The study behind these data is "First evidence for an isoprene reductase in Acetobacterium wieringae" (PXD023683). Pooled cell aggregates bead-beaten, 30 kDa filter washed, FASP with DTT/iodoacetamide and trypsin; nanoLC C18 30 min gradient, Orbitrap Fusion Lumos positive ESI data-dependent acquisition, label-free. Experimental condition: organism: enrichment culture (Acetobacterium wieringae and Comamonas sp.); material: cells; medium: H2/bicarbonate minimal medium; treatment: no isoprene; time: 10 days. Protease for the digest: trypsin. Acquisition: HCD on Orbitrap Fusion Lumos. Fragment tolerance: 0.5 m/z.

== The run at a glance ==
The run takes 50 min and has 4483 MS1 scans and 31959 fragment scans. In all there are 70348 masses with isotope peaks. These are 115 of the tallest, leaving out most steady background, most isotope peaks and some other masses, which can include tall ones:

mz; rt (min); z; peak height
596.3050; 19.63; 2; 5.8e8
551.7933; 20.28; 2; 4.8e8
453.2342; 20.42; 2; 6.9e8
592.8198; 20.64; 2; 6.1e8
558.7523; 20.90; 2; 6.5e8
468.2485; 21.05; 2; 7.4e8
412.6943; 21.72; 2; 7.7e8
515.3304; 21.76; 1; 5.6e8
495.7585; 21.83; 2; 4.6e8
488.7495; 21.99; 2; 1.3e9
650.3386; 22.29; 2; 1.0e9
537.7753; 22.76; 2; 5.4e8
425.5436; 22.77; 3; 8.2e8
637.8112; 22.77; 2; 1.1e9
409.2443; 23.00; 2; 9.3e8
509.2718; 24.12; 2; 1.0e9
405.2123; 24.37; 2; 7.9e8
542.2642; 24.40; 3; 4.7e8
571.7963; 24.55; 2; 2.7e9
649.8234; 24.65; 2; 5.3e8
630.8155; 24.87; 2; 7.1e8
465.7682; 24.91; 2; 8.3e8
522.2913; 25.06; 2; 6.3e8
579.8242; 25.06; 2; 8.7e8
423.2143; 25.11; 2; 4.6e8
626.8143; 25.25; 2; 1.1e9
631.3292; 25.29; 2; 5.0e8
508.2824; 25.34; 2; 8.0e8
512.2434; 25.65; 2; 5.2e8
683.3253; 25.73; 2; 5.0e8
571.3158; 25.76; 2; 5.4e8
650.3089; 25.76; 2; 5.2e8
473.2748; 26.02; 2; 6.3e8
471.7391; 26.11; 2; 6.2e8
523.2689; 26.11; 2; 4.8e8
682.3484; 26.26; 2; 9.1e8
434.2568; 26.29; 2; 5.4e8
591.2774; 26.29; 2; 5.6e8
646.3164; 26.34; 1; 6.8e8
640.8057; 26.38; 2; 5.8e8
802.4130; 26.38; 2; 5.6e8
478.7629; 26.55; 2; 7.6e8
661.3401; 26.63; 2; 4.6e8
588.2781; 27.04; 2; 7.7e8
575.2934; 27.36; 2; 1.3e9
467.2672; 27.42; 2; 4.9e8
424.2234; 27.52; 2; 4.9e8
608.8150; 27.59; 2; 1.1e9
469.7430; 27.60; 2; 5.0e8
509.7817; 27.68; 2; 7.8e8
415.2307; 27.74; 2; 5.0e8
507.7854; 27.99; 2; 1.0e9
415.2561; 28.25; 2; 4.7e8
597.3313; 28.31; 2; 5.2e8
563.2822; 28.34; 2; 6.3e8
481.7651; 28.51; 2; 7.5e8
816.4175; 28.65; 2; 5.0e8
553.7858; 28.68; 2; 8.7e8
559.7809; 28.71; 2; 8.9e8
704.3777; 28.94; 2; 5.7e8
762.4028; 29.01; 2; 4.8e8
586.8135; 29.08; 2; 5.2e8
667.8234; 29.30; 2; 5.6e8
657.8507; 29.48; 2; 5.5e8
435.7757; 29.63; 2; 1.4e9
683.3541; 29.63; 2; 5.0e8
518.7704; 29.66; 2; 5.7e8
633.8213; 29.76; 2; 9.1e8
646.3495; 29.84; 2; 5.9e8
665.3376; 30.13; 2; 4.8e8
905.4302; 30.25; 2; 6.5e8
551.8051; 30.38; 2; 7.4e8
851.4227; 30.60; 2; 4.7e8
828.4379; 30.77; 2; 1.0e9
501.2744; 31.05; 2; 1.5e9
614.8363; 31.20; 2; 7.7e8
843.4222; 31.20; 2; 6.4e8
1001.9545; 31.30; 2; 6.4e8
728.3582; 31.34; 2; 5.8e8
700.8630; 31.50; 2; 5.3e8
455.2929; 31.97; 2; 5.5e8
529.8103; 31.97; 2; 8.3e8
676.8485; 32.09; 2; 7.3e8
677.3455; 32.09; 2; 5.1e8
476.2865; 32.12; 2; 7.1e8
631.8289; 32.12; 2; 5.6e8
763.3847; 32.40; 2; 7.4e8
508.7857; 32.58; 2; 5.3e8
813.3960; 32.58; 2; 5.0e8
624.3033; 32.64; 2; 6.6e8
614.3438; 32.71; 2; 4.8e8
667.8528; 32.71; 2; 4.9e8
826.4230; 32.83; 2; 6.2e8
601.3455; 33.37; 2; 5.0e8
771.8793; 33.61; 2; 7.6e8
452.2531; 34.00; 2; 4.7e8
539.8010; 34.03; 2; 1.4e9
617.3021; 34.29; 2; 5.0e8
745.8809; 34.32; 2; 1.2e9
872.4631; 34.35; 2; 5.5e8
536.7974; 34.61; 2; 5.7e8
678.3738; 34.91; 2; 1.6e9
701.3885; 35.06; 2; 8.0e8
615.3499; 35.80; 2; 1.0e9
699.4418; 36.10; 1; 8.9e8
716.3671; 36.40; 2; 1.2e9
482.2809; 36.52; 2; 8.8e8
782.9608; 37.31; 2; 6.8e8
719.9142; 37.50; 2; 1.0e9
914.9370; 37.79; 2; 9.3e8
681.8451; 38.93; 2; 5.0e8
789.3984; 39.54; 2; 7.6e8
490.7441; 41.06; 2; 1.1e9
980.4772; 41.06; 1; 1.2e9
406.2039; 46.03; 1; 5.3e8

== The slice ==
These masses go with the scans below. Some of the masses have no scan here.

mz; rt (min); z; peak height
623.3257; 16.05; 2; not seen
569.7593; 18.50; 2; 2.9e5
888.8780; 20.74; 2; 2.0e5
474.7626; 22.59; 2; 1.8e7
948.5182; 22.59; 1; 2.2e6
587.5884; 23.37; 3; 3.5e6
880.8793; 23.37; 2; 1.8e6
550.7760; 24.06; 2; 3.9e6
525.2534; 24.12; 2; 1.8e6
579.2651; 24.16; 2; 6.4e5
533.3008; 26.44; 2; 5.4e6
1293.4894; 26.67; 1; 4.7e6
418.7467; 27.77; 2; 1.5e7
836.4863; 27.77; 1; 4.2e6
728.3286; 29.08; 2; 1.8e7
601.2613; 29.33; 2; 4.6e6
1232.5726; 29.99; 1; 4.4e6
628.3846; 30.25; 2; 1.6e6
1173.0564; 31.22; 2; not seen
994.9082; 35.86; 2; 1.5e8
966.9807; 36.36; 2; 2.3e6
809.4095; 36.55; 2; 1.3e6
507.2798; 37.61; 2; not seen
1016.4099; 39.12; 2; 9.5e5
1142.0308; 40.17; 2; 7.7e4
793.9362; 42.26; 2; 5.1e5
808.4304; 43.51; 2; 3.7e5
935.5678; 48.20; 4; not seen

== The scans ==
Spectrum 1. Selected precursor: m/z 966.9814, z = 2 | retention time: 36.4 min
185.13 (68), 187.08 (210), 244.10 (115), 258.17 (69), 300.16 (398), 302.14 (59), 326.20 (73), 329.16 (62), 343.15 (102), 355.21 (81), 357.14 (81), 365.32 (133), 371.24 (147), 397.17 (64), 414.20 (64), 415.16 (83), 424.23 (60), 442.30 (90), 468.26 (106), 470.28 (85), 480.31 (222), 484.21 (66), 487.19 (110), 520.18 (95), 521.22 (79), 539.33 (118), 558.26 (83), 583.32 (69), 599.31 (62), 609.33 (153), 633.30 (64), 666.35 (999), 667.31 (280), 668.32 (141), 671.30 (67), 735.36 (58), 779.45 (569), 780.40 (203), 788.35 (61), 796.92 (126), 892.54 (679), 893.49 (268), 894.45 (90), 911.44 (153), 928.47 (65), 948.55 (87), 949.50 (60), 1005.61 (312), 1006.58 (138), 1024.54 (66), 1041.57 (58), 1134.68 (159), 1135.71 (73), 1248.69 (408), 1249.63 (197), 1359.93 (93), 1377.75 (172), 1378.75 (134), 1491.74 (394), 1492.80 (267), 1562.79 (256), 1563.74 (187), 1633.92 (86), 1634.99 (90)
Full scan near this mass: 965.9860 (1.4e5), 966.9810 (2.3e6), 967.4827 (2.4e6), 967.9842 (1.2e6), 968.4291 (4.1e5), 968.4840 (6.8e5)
Annotated peaks:
y3 365.32
y4 480.31
y5 609.33
y6 666.35
y7 779.45
y8 892.54
y9 1005.61
y10 1134.68
y11 1248.69
y12 1377.75
y13 1491.74
y14 1562.79
y15 1633.92
b2 187.08
b3 300.16
b4 371.24
b5 442.30
b9 928.47
b10 1041.57
b5-H2O 424.23
b6-NH3 539.33
b9-NH3 911.44
b10-NH3 1024.54
a4 343.15
a5 414.20
y7 M+1 780.40
y8 M+1 893.49
y9 M+1 1006.58
y10 M+1 1135.71
y11 M+1 1249.63
y12 M+1 1378.75
y13 M+1 1492.80
y14 M+1 1563.74
y15 M+1 1634.99
Leading candidate: GELAANENEIIIGEDFAK
Estimated confidence: 0.99

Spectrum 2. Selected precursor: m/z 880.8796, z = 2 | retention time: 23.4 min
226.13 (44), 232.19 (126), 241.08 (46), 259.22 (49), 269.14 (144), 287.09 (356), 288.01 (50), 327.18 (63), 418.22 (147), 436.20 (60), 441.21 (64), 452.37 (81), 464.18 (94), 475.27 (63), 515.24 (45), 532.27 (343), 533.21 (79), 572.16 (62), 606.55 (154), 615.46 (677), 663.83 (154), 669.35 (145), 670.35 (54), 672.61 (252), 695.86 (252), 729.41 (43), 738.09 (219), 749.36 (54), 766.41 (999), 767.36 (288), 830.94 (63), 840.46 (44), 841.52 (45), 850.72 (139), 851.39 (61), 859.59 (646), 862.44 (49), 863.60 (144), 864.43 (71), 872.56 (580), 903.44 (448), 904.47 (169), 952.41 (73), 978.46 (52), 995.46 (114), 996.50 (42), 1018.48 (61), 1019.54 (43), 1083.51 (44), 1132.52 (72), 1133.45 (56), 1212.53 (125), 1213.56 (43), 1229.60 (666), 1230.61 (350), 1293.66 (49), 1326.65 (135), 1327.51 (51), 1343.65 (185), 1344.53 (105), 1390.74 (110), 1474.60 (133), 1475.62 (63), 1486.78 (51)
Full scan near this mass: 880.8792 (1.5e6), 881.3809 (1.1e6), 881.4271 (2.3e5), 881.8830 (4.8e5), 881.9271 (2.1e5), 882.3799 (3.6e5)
Annotated peaks:
y2 232.19
y5 475.27
y7 669.35
y8 766.41
y9 903.44
y9 2+ 452.37
y10 1018.48
y11 1132.52
y12 1229.60
y13 1343.65
y14 1474.60
y14 2+ 738.09
y16 2+ 830.94
b3 287.09
b9 995.46
y8-NH3 749.36
b3-H2O 269.14
b8-H2O 840.46
b9-NH3 978.46
a3 259.22
b4 or y4 418.22
y6 or b5 532.27
y12-H2O 2+ or b11-H2O 2+ 606.55
y12 2+ or b11 2+ 615.46
y13 2+ or b13 2+ 672.61
b11-NH3 or y12-NH3 1212.53
y13-NH3 or b13-NH3 1326.65
y7 M+1 670.35
y8 M+1 767.36
y9 M+1 904.47
b9 M+1 996.50
y10 M+1 1019.54
y11 M+1 1133.45
y12 M+1 1230.61
y13 M+1 1344.53
y14 M+1 1475.62
Leading candidate: (carb)-GSVMNPNDHPHGGGEGR
Estimated confidence: 0.70

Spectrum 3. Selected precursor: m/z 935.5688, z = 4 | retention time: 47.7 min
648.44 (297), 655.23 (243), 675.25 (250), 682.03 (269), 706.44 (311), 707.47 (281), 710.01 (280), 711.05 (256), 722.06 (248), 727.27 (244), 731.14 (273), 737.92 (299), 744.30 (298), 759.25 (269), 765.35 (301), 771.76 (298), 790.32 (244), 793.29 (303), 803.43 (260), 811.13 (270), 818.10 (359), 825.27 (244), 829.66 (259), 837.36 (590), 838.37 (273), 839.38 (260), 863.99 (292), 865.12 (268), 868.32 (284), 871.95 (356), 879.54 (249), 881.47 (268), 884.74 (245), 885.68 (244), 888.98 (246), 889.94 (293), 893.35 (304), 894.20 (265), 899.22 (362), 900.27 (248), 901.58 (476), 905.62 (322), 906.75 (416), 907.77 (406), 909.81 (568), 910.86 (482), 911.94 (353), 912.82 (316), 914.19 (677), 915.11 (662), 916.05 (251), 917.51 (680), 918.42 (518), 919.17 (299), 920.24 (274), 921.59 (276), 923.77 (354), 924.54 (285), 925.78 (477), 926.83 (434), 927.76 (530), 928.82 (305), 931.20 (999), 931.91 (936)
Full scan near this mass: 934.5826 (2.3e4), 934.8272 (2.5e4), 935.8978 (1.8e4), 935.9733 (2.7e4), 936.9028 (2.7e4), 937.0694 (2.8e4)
Annotated peaks: none
Leading candidate: unidentified

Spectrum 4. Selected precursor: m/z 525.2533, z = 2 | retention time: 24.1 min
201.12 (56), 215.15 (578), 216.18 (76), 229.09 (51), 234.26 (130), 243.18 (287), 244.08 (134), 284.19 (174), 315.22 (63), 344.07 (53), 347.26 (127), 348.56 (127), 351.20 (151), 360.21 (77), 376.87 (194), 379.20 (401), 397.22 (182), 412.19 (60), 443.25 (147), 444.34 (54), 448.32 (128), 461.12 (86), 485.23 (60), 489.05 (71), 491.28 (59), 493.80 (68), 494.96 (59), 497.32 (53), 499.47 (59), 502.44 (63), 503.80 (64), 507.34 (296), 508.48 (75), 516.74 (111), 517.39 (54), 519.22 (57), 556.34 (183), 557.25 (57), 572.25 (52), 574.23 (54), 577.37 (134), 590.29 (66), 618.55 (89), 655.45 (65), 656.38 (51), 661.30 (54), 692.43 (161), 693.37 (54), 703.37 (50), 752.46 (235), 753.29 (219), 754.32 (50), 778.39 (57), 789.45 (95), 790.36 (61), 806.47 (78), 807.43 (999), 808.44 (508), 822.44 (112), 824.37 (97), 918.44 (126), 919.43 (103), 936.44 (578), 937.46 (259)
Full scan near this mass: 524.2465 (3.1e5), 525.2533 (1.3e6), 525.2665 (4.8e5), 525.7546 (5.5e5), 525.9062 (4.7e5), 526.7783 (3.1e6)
Annotated peaks:
y2 234.26
y3 347.26
y4 448.32
y5 577.37
y6 692.43
y7 807.43
y8 936.44
b2 243.18
b6 703.37
y7-H2O 789.45
y8-H2O 918.44
a2 215.15
a5 574.23
y6 M+1 693.37
y7 M+1 808.44
y8 M+1 937.46
Leading candidate: LEDDETLSK
Estimated confidence: 0.99

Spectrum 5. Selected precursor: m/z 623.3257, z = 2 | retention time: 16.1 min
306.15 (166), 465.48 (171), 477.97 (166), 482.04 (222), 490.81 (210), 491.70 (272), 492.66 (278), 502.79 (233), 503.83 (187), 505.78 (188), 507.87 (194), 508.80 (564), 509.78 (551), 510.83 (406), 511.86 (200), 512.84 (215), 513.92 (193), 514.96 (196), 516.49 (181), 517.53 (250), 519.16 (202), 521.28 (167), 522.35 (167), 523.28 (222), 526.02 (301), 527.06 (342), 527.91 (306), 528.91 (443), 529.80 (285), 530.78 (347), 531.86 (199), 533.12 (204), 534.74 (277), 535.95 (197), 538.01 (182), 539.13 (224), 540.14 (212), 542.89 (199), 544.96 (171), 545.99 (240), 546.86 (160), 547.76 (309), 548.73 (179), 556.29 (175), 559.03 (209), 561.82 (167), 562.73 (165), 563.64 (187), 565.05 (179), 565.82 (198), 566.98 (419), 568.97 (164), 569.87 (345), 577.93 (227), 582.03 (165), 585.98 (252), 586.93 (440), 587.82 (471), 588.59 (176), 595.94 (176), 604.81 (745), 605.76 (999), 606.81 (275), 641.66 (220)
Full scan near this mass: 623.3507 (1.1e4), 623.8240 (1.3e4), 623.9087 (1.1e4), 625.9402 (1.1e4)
Annotated peaks: none
Leading candidate: unassigned

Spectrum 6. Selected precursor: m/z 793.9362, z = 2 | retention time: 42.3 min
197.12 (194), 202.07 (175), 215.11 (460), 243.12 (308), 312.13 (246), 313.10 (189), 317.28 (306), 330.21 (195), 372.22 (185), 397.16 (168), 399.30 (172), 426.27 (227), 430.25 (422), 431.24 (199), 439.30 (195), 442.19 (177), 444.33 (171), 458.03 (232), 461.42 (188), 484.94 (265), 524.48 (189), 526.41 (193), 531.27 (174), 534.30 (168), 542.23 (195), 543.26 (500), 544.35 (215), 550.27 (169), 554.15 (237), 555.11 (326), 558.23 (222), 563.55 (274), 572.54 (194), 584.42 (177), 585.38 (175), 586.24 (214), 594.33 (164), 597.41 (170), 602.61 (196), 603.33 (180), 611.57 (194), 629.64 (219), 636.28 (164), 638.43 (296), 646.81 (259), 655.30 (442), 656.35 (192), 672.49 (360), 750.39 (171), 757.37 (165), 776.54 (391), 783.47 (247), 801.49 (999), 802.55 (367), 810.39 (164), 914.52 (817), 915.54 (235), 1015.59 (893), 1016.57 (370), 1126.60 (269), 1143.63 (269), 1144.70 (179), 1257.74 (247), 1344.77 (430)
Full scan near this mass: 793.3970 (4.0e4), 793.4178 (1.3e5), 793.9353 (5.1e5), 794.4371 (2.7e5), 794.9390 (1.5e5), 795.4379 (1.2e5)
Annotated peaks:
y3 317.28
y4 430.25
y5 543.26
y6 672.49
y7 801.49
y8 914.52
y8 2+ 458.03
y9 1015.59
y10 1143.63
y10 2+ 572.54
y11 1257.74
y11 2+ 629.64
y12 1344.77
b2 243.12
b3 330.21
b4 444.33
y5-NH3 526.41
y7-H2O 783.47
y10-NH3 1126.60
b3-H2O 312.13
b4-H2O 426.27
b5-H2O 554.15
b6-H2O 655.30
a2 215.11
y5 M+1 544.35
y7 M+1 802.55
y8 M+1 915.54
y9 M+1 1016.57
y10 M+1 1144.70
Leading candidate: ELSNQTIEELLGIK
Estimated confidence: 0.99

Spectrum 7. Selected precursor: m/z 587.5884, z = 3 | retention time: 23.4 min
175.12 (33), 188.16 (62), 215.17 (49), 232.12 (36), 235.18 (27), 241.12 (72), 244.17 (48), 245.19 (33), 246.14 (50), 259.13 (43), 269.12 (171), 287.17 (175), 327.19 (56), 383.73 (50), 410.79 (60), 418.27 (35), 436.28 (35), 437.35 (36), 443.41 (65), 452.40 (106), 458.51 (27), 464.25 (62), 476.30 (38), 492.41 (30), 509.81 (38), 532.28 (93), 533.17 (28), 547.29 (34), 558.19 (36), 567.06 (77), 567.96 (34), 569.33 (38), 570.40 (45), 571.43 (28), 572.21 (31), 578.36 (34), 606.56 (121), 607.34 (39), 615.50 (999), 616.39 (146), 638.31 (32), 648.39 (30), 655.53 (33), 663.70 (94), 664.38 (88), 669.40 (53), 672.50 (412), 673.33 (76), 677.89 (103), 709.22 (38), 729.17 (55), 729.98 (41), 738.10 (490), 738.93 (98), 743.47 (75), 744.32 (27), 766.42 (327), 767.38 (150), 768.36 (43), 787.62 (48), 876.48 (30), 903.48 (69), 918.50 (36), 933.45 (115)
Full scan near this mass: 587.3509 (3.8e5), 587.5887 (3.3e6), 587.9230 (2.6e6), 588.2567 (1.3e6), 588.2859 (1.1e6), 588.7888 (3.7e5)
Annotated peaks:
y1 175.12
y2 232.12
y7 669.40
y8 766.42
y8 2+ 383.73
y9 903.48
y9 2+ 452.40
y10 2+ 509.81
y14 2+ 738.10
b2 188.16
b3 287.17
b7 743.47
y2-NH3 215.17
b3-H2O 269.12
y6 or b5 532.28
y12-H2O 2+ or b11-H2O 2+ 606.56
y12 2+ or b11 2+ 615.50
y13 2+ or b13 2+ 672.50
b7 M+1 744.32
y8 M+1 767.38
Leading candidate: (carb)-GSVMNPNDHPHGGGEGR
Estimated confidence: 0.85

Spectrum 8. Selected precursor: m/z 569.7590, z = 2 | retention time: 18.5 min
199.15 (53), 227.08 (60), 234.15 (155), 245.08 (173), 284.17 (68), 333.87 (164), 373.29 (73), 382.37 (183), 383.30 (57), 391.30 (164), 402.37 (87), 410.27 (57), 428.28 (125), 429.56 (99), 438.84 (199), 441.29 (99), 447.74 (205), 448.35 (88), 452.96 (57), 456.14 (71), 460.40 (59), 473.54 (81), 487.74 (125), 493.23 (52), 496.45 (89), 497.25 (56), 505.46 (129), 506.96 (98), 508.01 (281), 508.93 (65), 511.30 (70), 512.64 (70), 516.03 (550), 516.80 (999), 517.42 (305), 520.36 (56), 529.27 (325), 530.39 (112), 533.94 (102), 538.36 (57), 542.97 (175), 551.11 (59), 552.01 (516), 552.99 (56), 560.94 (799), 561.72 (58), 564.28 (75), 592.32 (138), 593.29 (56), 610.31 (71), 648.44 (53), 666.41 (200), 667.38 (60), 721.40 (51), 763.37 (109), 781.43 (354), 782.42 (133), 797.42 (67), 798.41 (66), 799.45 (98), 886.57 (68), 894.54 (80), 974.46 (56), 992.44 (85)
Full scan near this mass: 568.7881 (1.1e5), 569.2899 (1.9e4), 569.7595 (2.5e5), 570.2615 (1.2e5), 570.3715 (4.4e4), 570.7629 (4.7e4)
Annotated peaks:
y2 284.17
y4 428.28
y5 529.27
y6 666.41
y6 2+ 333.87
y7 781.43
y7 2+ 391.30
y8 894.54
y8 2+ 447.74
y9 2+ 505.46
b2 245.08
b5 610.31
b9 992.44
y4-H2O 410.27
y5-H2O 511.30
y6-H2O 648.44
y7-H2O 763.37
y7-H2O 2+ 382.37
b2-H2O 227.08
b4-NH3 456.14
b5-H2O 592.32
b9-H2O 974.46
p-H2O 2+ 560.94
y5 M+1 530.39
y6 M+1 667.38
y7 M+1 782.42
Leading candidate: EDLN(deam)HTGSHK
Estimated confidence: 0.99

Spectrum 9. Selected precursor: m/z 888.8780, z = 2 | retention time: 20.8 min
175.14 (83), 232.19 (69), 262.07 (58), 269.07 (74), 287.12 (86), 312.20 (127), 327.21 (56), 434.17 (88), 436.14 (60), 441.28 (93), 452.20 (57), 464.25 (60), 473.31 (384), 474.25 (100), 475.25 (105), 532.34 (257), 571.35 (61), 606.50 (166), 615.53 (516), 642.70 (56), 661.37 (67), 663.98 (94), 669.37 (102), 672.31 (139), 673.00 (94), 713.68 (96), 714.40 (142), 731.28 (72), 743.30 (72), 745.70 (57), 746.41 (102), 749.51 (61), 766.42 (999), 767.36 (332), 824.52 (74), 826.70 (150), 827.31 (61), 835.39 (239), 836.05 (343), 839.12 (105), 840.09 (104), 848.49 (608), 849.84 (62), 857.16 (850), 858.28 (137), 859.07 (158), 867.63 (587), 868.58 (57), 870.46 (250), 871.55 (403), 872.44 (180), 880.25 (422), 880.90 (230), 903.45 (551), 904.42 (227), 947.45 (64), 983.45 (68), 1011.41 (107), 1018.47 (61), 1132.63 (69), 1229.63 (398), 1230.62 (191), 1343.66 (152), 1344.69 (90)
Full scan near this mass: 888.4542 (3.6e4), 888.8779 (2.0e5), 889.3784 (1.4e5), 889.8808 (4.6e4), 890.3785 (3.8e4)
Compared with scan 7, the neutral mass is about 16.00 Da heavier. Shared peaks include scan 7's b3, y1, y2, y7, y8, y9 and y9 2+.
Annotated peaks:
y1 175.14
y2 232.19
y5 475.25
y6 532.34
y7 669.37
y8 766.42
y9 903.45
y9 2+ 452.20
y10 1018.47
y11 1132.63
y12 1229.63
y12 2+ 615.53
y13 1343.66
y13 2+ 672.31
y16 2+ 839.12
b3 287.12
b4 434.17
b9 1011.41
y8-NH3 749.51
y12-H2O 2+ 606.50
b3-H2O 269.07
a7 731.28
a9 983.45
p-H2O 2+ 880.25
y8 M+1 767.36
y9 M+1 904.42
y12 M+1 1230.62
y13 M+1 1344.69
Leading candidate: (carb)-GSVM(ox)NPNDHPHGGGEGR
Estimated confidence: 0.65

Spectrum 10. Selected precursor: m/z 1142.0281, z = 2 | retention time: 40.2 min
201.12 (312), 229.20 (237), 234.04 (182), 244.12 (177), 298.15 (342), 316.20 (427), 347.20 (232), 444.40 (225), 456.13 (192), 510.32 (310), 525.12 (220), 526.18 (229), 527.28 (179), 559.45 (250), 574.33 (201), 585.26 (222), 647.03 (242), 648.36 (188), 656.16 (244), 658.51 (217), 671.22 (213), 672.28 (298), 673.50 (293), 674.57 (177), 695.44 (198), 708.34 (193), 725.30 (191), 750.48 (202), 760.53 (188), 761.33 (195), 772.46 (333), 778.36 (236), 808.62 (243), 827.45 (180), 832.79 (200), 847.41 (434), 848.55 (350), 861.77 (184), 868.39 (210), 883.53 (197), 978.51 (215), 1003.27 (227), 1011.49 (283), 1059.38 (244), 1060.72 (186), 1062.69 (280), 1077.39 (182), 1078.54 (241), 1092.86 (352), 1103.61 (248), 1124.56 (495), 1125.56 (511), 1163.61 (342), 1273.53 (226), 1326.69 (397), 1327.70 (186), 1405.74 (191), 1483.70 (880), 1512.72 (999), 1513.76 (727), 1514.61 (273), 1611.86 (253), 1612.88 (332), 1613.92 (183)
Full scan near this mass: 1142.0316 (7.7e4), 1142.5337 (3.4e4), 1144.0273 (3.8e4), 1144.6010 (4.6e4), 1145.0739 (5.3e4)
Annotated peaks:
y3 347.20
y4 510.32
y6 760.53
y7 847.41
y8 978.51
y10 1163.61
y11 1326.69
y13 1512.72
y14 1611.86
b2 229.20
b3 316.20
b6 672.28
b3-H2O 298.15
b10-NH3 1103.61
a2 201.12
y11 M+1 1327.70
y13 M+1 1513.76
Leading candidate: DISLDQVGEYANMSSYYLSK
Estimated confidence: 0.99

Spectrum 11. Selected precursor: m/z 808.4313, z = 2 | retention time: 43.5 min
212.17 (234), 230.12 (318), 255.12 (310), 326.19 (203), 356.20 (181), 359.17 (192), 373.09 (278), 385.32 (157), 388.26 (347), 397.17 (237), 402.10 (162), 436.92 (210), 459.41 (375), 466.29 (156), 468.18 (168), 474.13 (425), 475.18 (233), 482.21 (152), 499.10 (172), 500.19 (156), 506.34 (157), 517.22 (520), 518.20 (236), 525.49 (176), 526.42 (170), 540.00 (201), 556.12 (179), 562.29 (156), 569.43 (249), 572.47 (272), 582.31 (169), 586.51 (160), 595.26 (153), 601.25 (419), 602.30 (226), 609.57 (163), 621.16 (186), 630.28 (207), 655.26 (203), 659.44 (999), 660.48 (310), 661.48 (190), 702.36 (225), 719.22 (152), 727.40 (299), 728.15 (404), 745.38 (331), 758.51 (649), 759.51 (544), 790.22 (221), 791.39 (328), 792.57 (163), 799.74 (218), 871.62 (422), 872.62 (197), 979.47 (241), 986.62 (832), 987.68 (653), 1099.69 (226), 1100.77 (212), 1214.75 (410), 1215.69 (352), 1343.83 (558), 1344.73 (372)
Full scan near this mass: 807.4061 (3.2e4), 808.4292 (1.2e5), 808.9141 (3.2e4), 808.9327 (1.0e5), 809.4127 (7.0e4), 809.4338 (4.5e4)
Annotated peaks:
y4 388.26
y5 459.41
y6 572.47
y7 659.44
y8 758.51
y9 871.62
y10 986.62
y11 1099.69
y12 1214.75
y13 1343.83
b3 402.10
b4 517.22
b5 630.28
b6 745.38
b2-H2O 255.12
b3-NH3 385.32
b6-H2O or y14-H2O 2+ 727.40
p-H2O 2+ 799.74
b4 M+1 518.20
y7 M+1 660.48
y9 M+1 872.62
y10 M+1 987.68
y12 M+1 1215.69
y13 M+1 1344.73
Leading candidate: (carb)-TQEDLDIVSLAGALK
Estimated confidence: 0.65

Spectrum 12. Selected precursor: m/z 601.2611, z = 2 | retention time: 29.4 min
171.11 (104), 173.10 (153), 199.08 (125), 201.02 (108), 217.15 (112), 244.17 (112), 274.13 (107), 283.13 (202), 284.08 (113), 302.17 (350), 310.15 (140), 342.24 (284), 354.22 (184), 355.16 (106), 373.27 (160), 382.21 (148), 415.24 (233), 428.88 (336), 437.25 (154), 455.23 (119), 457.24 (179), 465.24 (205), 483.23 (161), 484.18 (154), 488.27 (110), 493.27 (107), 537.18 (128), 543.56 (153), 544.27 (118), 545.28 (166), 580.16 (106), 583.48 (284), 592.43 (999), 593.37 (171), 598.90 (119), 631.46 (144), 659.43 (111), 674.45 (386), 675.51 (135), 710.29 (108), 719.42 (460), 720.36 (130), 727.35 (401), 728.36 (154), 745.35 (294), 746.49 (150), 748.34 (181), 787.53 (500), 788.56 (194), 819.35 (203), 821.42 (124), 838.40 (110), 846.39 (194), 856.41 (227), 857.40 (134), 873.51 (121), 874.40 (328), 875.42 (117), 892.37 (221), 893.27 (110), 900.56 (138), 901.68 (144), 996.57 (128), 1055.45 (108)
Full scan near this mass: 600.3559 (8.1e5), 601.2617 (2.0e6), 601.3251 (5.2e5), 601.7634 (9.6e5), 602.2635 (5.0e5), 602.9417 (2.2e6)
Annotated peaks:
y2 310.15
y3 457.24
y5 719.42
y6 856.41
y6 2+ 428.88
y7 2+ 493.27
b2 217.15
b4 483.23
b6 745.35
b7 892.37
b8 1055.45
y6-H2O 838.40
b2-H2O 199.08
b4-H2O 465.24
b6-H2O 727.35
b7-H2O 874.40
a4 455.23
p-H2O 2+ 592.43
y5 M+1 720.36
b6-H2O M+1 728.36
b6 M+1 746.49
y6 M+1 857.40
b7-H2O M+1 875.42
b7 M+1 893.27
Leading candidate: ESEHFDFYK
Estimated confidence: 0.99

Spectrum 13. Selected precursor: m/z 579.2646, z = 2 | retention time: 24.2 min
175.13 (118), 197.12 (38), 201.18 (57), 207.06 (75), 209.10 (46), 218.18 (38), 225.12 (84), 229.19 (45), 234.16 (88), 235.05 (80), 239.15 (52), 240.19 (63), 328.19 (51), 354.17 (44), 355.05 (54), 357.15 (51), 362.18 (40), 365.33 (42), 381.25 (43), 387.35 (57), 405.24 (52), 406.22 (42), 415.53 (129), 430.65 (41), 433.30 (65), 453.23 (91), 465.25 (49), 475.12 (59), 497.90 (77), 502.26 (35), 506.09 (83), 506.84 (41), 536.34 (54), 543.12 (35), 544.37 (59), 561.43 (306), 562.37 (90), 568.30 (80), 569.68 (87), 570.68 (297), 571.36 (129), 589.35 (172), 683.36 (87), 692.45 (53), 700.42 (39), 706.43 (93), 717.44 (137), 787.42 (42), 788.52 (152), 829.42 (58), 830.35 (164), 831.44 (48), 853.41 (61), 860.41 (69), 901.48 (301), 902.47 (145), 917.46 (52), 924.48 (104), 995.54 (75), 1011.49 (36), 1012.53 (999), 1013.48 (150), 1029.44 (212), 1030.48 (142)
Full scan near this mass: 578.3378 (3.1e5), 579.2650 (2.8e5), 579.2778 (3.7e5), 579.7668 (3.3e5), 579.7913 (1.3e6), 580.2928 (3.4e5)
Annotated peaks:
y1 175.13
y3 453.23
y4 568.30
y5 683.36
y6 830.35
y7 901.48
y8 1029.44
b3 328.19
y8-H2O 1011.49
b2-H2O 239.15
b2-NH3 240.19
a2 229.19
y6 M+1 831.44
y7 M+1 902.47
y8 M+1 1030.48
Leading candidate: KQAFDDYDR
Estimated confidence: 0.98

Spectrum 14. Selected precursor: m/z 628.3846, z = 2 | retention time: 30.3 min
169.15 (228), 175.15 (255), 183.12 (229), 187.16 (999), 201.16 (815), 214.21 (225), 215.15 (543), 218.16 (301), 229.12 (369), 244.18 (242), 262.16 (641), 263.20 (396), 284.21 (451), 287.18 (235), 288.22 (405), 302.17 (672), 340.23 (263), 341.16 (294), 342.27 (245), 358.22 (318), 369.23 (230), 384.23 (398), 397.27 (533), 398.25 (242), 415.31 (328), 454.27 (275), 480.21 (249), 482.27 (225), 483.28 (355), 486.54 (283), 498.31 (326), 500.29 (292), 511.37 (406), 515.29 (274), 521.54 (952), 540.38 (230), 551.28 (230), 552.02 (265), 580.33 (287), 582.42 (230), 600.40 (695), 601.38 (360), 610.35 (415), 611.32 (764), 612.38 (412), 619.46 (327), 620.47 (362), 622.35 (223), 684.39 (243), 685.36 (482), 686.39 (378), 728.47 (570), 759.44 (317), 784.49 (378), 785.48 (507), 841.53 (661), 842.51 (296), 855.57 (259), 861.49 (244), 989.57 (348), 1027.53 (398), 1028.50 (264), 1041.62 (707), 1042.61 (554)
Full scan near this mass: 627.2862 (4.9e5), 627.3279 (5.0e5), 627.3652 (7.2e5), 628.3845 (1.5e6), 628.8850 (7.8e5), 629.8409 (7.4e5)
Annotated peaks:
y2 218.16
y6 600.40
y7 728.47
y8 841.53
y10 1041.62
y10 2+ 521.54
b2 215.15
b3 302.17
b4 415.31
y6-H2O 582.42
b3-H2O 284.21
b4-H2O 397.27
a2 187.16
a5 500.29
p-H2O 2+ 619.46
y6 M+1 601.38
y8 M+1 842.51
y10 M+1 1042.61
Leading candidate: TLSIIKPDAVAK
Estimated confidence: 0.90

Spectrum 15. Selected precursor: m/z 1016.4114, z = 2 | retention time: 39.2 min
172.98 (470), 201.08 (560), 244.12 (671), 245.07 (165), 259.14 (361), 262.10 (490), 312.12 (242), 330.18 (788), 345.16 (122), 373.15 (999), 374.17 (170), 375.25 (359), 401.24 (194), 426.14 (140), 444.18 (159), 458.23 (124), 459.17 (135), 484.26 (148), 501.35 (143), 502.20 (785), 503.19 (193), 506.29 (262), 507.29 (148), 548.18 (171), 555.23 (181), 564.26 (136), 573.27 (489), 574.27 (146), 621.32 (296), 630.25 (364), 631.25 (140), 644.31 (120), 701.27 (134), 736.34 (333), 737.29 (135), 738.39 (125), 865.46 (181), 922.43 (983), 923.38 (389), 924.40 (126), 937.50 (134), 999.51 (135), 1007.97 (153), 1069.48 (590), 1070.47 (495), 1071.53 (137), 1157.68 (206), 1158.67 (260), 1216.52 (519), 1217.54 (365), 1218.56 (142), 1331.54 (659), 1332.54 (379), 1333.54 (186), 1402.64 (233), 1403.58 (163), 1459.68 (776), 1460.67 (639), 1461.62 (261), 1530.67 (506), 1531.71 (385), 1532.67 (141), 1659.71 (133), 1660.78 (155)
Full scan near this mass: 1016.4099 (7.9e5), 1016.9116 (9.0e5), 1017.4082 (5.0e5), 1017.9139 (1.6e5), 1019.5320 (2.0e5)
Annotated peaks:
y2 262.10
y3 375.25
y4 506.29
y5 621.32
y6 736.34
y7 865.46
y8 922.43
y9 1069.48
y10 1216.52
y11 1331.54
y12 1402.64
y13 1459.68
y14 1530.67
y15 1659.71
b1 172.98
b2 244.12
b3 373.15
b4 502.20
b5 573.27
b6 630.25
b7 701.27
b4-H2O 484.26
b5-H2O 555.23
a3 345.16
b3 M+1 374.17
b4 M+1 503.19
b5 M+1 574.27
b6 M+1 631.25
y6 M+1 737.29
y8 M+1 923.38
y9 M+1 1070.47
y10 M+1 1217.54
y11 M+1 1332.54
y12 M+1 1403.58
y13 M+1 1460.67
y14 M+1 1531.71
y15 M+1 1660.78
Leading candidate: (carb)-EAEEAGADFFGEDDMIDK
Estimated confidence: 0.90

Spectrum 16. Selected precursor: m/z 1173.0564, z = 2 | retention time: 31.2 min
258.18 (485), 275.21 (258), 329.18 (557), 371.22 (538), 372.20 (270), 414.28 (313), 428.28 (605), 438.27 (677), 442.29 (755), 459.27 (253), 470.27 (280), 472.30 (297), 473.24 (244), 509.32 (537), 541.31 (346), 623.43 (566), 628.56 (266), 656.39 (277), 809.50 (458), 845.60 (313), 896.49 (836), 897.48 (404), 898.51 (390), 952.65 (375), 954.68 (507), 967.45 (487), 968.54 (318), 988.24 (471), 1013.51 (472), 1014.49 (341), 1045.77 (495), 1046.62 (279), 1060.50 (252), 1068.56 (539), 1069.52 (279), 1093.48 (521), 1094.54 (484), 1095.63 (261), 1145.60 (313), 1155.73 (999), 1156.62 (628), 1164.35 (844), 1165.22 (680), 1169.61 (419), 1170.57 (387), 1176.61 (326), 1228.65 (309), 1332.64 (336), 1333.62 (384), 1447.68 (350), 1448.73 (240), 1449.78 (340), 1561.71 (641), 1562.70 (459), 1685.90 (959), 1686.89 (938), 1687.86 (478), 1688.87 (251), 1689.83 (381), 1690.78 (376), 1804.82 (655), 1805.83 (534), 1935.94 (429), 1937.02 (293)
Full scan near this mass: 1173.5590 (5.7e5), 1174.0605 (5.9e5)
Annotated peaks:
y2 275.21
y3 438.27
y4 509.32
y5 623.43
y6 809.50
y7 896.49
y8 967.45
y9 1068.56
y10 1169.61
y11 1332.64
y12 1447.68
y13 1561.71
y14 1689.83
y14 2+ 845.60
y15 1804.82
y16 2+ 952.65
y17 2+ 988.24
y18 2+ 1045.77
b4 371.22
b5 442.29
b6 541.31
b7 656.39
b10 1013.51
b11 1176.61
b14 1449.78
b18 2+ 954.68
a5 414.28
p-H2O 2+ 1164.35
y7 M+1 897.48
y8 M+1 968.54
b10 M+1 1014.49
y9 M+1 1069.52
y10 M+1 1170.57
y12 M+1 1448.73
y13 M+1 1562.70
y14 M+1 1690.78
y15 M+1 1805.83
Leading candidate: AAIDAVDKNDYTTASWNAYQK
Estimated confidence: 0.99

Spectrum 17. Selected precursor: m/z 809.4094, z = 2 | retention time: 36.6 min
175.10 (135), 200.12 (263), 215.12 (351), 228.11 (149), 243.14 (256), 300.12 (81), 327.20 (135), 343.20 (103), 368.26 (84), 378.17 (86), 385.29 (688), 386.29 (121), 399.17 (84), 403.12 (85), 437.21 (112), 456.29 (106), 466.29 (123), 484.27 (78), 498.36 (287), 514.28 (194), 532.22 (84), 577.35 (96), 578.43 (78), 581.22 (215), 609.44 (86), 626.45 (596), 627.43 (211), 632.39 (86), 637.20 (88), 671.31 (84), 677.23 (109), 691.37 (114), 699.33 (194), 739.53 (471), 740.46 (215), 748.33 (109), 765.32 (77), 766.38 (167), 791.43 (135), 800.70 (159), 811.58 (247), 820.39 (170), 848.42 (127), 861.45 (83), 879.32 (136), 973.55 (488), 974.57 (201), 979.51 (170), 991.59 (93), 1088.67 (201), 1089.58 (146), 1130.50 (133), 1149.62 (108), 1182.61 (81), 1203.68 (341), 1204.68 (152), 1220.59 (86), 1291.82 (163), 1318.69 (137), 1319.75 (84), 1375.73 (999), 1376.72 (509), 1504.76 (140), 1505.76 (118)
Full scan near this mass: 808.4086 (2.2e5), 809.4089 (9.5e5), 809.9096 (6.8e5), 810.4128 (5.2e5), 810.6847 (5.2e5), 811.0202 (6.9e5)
Annotated peaks:
y1 175.10
y3 385.29
y4 498.36
y5 626.45
y6 739.53
y8 973.55
y9 1088.67
y10 1203.68
y11 1318.69
y12 1375.73
y13 1504.76
b2 243.14
b3 300.12
b8 879.32
y3-NH3 368.26
y5-NH3 609.44
b8-H2O 861.45
a2 215.12
p-H2O 2+ 800.70
y3 M+1 386.29
y5 M+1 627.43
y6 M+1 740.46
y8 M+1 974.57
y9 M+1 1089.58
y10 M+1 1204.68
y11 M+1 1319.75
y12 M+1 1376.72
y13 M+1 1505.76
Leading candidate: IEGDDDYAIQIPLR
Estimated confidence: 0.99

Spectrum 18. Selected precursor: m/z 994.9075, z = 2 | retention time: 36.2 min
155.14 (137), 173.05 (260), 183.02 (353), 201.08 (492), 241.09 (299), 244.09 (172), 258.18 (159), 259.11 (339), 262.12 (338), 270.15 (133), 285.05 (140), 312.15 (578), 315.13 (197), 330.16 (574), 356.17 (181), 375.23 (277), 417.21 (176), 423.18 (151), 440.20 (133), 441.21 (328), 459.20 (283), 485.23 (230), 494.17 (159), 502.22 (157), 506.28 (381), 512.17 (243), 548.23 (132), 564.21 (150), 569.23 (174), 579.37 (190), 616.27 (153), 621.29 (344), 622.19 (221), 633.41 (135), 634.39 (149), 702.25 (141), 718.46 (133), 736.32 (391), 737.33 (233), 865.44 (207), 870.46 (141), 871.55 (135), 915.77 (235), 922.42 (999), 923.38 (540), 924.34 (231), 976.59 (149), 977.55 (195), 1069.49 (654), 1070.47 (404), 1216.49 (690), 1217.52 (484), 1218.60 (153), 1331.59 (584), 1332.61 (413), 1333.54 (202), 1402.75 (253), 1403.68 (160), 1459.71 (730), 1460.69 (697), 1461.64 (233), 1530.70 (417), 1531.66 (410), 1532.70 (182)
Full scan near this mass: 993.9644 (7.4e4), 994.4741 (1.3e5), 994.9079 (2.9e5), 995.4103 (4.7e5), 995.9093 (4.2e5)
Against scan 15, the neutral mass is about 43.01 Da lighter. The peaks in common include scan 15's y7, y8, y9, y10, y11, y12, y13 and y14. Shifted by that mass: scan 15's b2 to 201.08, b3 to 330.16, b4 to 459.20.
Annotated peaks:
y2 262.12
y3 375.23
y4 506.28
y5 621.29
y6 736.32
y7 865.44
y8 922.42
y9 1069.49
y10 1216.49
y11 1331.59
y12 1402.75
y13 1459.71
y14 1530.70
b2 201.08
b3 330.16
b4 459.20
y2-H2O 244.09
b2-H2O 183.02
b3-H2O 312.15
b4-H2O 441.21
b5-H2O 512.17
b6-H2O 569.23
a2 173.05
a5 502.22
y6 M+1 737.33
y8 M+1 923.38
y9 M+1 1070.47
y10 M+1 1217.52
y11 M+1 1332.61
y12 M+1 1403.68
y13 M+1 1460.69
y14 M+1 1531.66
Leading candidate: EAEEAGADFFGEDDMIDK
Estimated confidence: 0.99

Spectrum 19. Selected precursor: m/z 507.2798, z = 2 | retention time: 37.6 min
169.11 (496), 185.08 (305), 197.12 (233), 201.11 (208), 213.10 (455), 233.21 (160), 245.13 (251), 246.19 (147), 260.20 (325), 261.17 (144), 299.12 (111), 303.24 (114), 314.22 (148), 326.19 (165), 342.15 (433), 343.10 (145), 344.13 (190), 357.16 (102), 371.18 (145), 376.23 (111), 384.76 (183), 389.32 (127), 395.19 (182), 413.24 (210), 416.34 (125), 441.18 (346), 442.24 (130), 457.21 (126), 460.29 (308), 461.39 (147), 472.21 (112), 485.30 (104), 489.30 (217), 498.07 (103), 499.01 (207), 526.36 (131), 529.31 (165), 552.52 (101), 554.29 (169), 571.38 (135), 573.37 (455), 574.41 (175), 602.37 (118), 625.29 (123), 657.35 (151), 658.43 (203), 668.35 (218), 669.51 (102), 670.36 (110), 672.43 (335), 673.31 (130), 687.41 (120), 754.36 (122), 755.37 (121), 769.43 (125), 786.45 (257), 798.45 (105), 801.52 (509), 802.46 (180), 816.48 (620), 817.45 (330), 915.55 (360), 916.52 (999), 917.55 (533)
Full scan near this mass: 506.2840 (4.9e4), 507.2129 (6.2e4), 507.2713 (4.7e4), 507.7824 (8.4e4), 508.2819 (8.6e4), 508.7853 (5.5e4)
Annotated peaks:
y2 260.20
y3 389.32
y4 460.29
y5 573.37
y6 672.43
y7 801.52
y8 916.52
b2 213.10
b3 342.15
b4 441.18
b5 554.29
b6 625.29
b7 754.36
a2 185.08
a3 314.22
a4 413.24
y5 M+1 574.41
y6 M+1 673.31
y7 M+1 802.46
y8 M+1 917.55
Leading candidate: PDEVLAELK
Estimated confidence: 0.99

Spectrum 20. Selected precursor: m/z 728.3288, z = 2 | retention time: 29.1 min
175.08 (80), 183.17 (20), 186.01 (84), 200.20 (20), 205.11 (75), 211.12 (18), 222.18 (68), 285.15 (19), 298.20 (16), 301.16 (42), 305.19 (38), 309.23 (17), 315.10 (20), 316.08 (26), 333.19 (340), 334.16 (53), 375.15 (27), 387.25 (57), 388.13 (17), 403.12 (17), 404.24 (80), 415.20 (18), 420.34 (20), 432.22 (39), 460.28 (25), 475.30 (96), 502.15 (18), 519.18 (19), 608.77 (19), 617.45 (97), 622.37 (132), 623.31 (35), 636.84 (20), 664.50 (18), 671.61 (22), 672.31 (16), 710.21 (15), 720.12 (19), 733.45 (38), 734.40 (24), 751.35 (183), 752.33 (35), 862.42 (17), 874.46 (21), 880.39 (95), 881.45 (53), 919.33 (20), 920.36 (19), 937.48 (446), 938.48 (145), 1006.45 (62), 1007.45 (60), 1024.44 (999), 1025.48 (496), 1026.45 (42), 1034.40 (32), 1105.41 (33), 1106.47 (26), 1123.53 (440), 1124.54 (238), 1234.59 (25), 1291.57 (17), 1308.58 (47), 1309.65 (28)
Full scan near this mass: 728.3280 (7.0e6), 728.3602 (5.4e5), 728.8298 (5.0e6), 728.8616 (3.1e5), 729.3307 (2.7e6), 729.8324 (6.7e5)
Annotated peaks:
y1 175.08
y3 404.24
y4 475.30
y5 622.37
y6 751.35
y7 880.39
y8 937.48
y9 1024.44
y10 1123.53
y12 1308.58
b2 205.11
b3 333.19
b4 432.22
y3-NH3 387.25
y6-H2O 733.45
y7-H2O 862.42
y8-H2O 2+ 460.28
y9-H2O 1006.45
y11-NH3 1234.59
y11-H2O 2+ 617.45
b3-NH3 316.08
b4-NH3 415.20
b10-H2O 1034.40
a3 305.19
y3-NH3 M+1 388.13
y5 M+1 623.31
y6 M+1 752.33
y7 M+1 881.45
y8 M+1 938.48
y9 M+1 1025.48
y10 M+1 1124.54
y12 M+1 1309.65
Leading candidate: FGQVSGEEFANDR
Estimated confidence: 0.99

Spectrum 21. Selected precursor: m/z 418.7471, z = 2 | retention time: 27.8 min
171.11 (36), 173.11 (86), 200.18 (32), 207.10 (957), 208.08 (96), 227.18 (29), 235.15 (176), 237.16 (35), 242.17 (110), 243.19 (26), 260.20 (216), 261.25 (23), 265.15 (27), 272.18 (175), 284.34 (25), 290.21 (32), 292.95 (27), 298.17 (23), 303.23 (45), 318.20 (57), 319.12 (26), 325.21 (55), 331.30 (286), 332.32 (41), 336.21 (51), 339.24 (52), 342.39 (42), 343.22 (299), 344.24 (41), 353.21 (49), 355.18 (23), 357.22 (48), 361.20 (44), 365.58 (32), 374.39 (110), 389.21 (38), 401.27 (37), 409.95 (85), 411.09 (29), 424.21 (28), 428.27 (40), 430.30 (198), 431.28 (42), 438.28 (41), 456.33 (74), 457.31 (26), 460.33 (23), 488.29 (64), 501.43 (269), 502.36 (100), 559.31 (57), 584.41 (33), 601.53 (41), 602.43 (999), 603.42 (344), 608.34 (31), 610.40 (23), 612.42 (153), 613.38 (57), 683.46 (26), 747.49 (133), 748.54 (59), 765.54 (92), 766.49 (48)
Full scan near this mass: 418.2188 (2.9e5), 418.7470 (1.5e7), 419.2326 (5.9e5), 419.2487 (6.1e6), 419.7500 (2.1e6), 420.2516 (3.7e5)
Annotated peaks:
y2 260.20
y3 331.30
y4 430.30
y5 501.43
y6 602.43
y7 765.54
b2 235.15
b3 336.21
y2-H2O 242.17
y6-H2O 584.41
y7-H2O 747.49
y7-H2O 2+ 374.39
b3-H2O 318.20
b4-H2O 389.21
b5-H2O 488.29
b6-H2O 559.31
a2 207.10
p-H2O 2+ 409.95
y4 M+1 431.28
y5 M+1 502.36
y6 M+1 603.42
y7 M+1 766.49
Leading candidate: AYTAVALK
Estimated confidence: 0.99

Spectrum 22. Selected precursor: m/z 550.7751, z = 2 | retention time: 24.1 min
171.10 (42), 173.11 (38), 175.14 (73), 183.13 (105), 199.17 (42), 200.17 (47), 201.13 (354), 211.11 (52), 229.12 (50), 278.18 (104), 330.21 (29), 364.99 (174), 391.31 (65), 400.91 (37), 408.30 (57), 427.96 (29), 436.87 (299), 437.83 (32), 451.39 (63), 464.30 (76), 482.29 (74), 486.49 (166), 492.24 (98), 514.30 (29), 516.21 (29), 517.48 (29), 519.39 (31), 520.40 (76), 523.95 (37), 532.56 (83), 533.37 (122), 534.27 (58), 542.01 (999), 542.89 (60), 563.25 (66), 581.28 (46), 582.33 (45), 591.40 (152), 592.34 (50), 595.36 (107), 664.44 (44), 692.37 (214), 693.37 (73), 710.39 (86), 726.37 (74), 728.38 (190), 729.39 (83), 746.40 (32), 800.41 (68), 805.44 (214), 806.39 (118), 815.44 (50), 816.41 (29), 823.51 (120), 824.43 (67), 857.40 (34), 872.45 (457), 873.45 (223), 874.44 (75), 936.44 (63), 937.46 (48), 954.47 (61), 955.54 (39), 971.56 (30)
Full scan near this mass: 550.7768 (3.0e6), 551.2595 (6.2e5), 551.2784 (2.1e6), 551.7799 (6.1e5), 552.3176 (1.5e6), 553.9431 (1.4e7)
Annotated peaks:
y2 278.18
y3 391.31
y4 520.40
y5 591.40
y6 728.38
y6 2+ 364.99
y7 815.44
y7 2+ 408.30
y8 872.45
y8 2+ 436.87
y9 971.56
y9 2+ 486.49
b2 229.12
b6 581.28
b7 710.39
b8 823.51
b9 954.47
b2-H2O 211.11
b5-H2O 492.24
b6-H2O 563.25
b7-H2O 692.37
b8-H2O 805.44
b9-H2O 936.44
a2 201.13
a5 482.29
p-H2O 2+ 542.01
y5 M+1 592.34
b7-H2O M+1 693.37
y6 M+1 729.39
b8-H2O M+1 806.39
y7 M+1 816.41
b8 M+1 824.43
y8 M+1 873.45
b9-H2O M+1 937.46
b9 M+1 955.54
Leading candidate: EVGSHAELMK
Estimated confidence: 0.99

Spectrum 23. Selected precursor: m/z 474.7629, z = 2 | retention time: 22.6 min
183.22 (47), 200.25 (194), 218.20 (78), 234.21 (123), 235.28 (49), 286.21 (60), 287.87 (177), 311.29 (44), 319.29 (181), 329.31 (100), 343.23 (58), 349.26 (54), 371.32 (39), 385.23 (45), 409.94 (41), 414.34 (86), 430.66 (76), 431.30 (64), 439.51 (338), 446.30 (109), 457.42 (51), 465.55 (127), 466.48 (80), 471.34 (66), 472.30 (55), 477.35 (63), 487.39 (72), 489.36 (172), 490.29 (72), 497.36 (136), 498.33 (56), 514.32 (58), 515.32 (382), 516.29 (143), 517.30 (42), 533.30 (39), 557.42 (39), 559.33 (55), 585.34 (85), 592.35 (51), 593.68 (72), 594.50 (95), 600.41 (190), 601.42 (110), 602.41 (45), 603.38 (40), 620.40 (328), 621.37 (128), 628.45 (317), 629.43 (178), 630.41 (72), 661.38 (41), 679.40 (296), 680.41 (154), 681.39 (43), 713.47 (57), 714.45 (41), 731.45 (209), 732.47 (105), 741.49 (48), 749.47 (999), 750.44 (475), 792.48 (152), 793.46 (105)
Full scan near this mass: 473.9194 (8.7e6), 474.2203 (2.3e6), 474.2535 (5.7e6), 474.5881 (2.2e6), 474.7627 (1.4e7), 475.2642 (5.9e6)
Annotated peaks:
y2 218.20
y3 319.29
y5 489.36
y6 620.40
y7 749.47
y8 2+ 439.51
b2 200.25
b3 329.31
b6 630.41
b7 731.45
y4-H2O 414.34
y5-H2O 471.34
b2-NH3 183.22
b3-H2O 311.29
b7-H2O 713.47
y5 M+1 490.29
y6 M+1 621.37
y7 M+1 750.44
Leading candidate: AKEMGITAK
Estimated confidence: 0.99

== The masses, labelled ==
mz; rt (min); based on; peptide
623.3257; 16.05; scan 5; not assigned
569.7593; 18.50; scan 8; EDLN(deam)HTGSHK
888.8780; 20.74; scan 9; (carb)-GSVM(ox)NPNDHPHGGGEGR (uncertain)
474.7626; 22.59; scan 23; AKEMGITAK
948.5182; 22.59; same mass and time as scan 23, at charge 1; AKEMGITAK
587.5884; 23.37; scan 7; (carb)-GSVMNPNDHPHGGGEGR
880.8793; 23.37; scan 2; (carb)-GSVMNPNDHPHGGGEGR (uncertain)
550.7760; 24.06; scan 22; EVGSHAELMK
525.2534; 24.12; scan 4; LEDDETLSK
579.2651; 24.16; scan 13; KQAFDDYDR
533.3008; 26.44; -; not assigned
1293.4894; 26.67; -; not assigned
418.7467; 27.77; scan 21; AYTAVALK
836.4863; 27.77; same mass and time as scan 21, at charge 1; AYTAVALK
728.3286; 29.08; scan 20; FGQVSGEEFANDR
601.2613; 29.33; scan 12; ESEHFDFYK
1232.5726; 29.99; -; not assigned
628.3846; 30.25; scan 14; TLSIIKPDAVAK
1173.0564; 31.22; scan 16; AAIDAVDKNDYTTASWNAYQK
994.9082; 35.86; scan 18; EAEEAGADFFGEDDMIDK
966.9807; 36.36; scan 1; GELAANENEIIIGEDFAK
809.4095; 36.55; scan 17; IEGDDDYAIQIPLR
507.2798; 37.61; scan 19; PDEVLAELK
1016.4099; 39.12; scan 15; (carb)-EAEEAGADFFGEDDMIDK
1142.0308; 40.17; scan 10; DISLDQVGEYANMSSYYLSK
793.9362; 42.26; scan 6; ELSNQTIEELLGIK
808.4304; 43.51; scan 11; (carb)-TQEDLDIVSLAGALK (uncertain)
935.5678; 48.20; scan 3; not assigned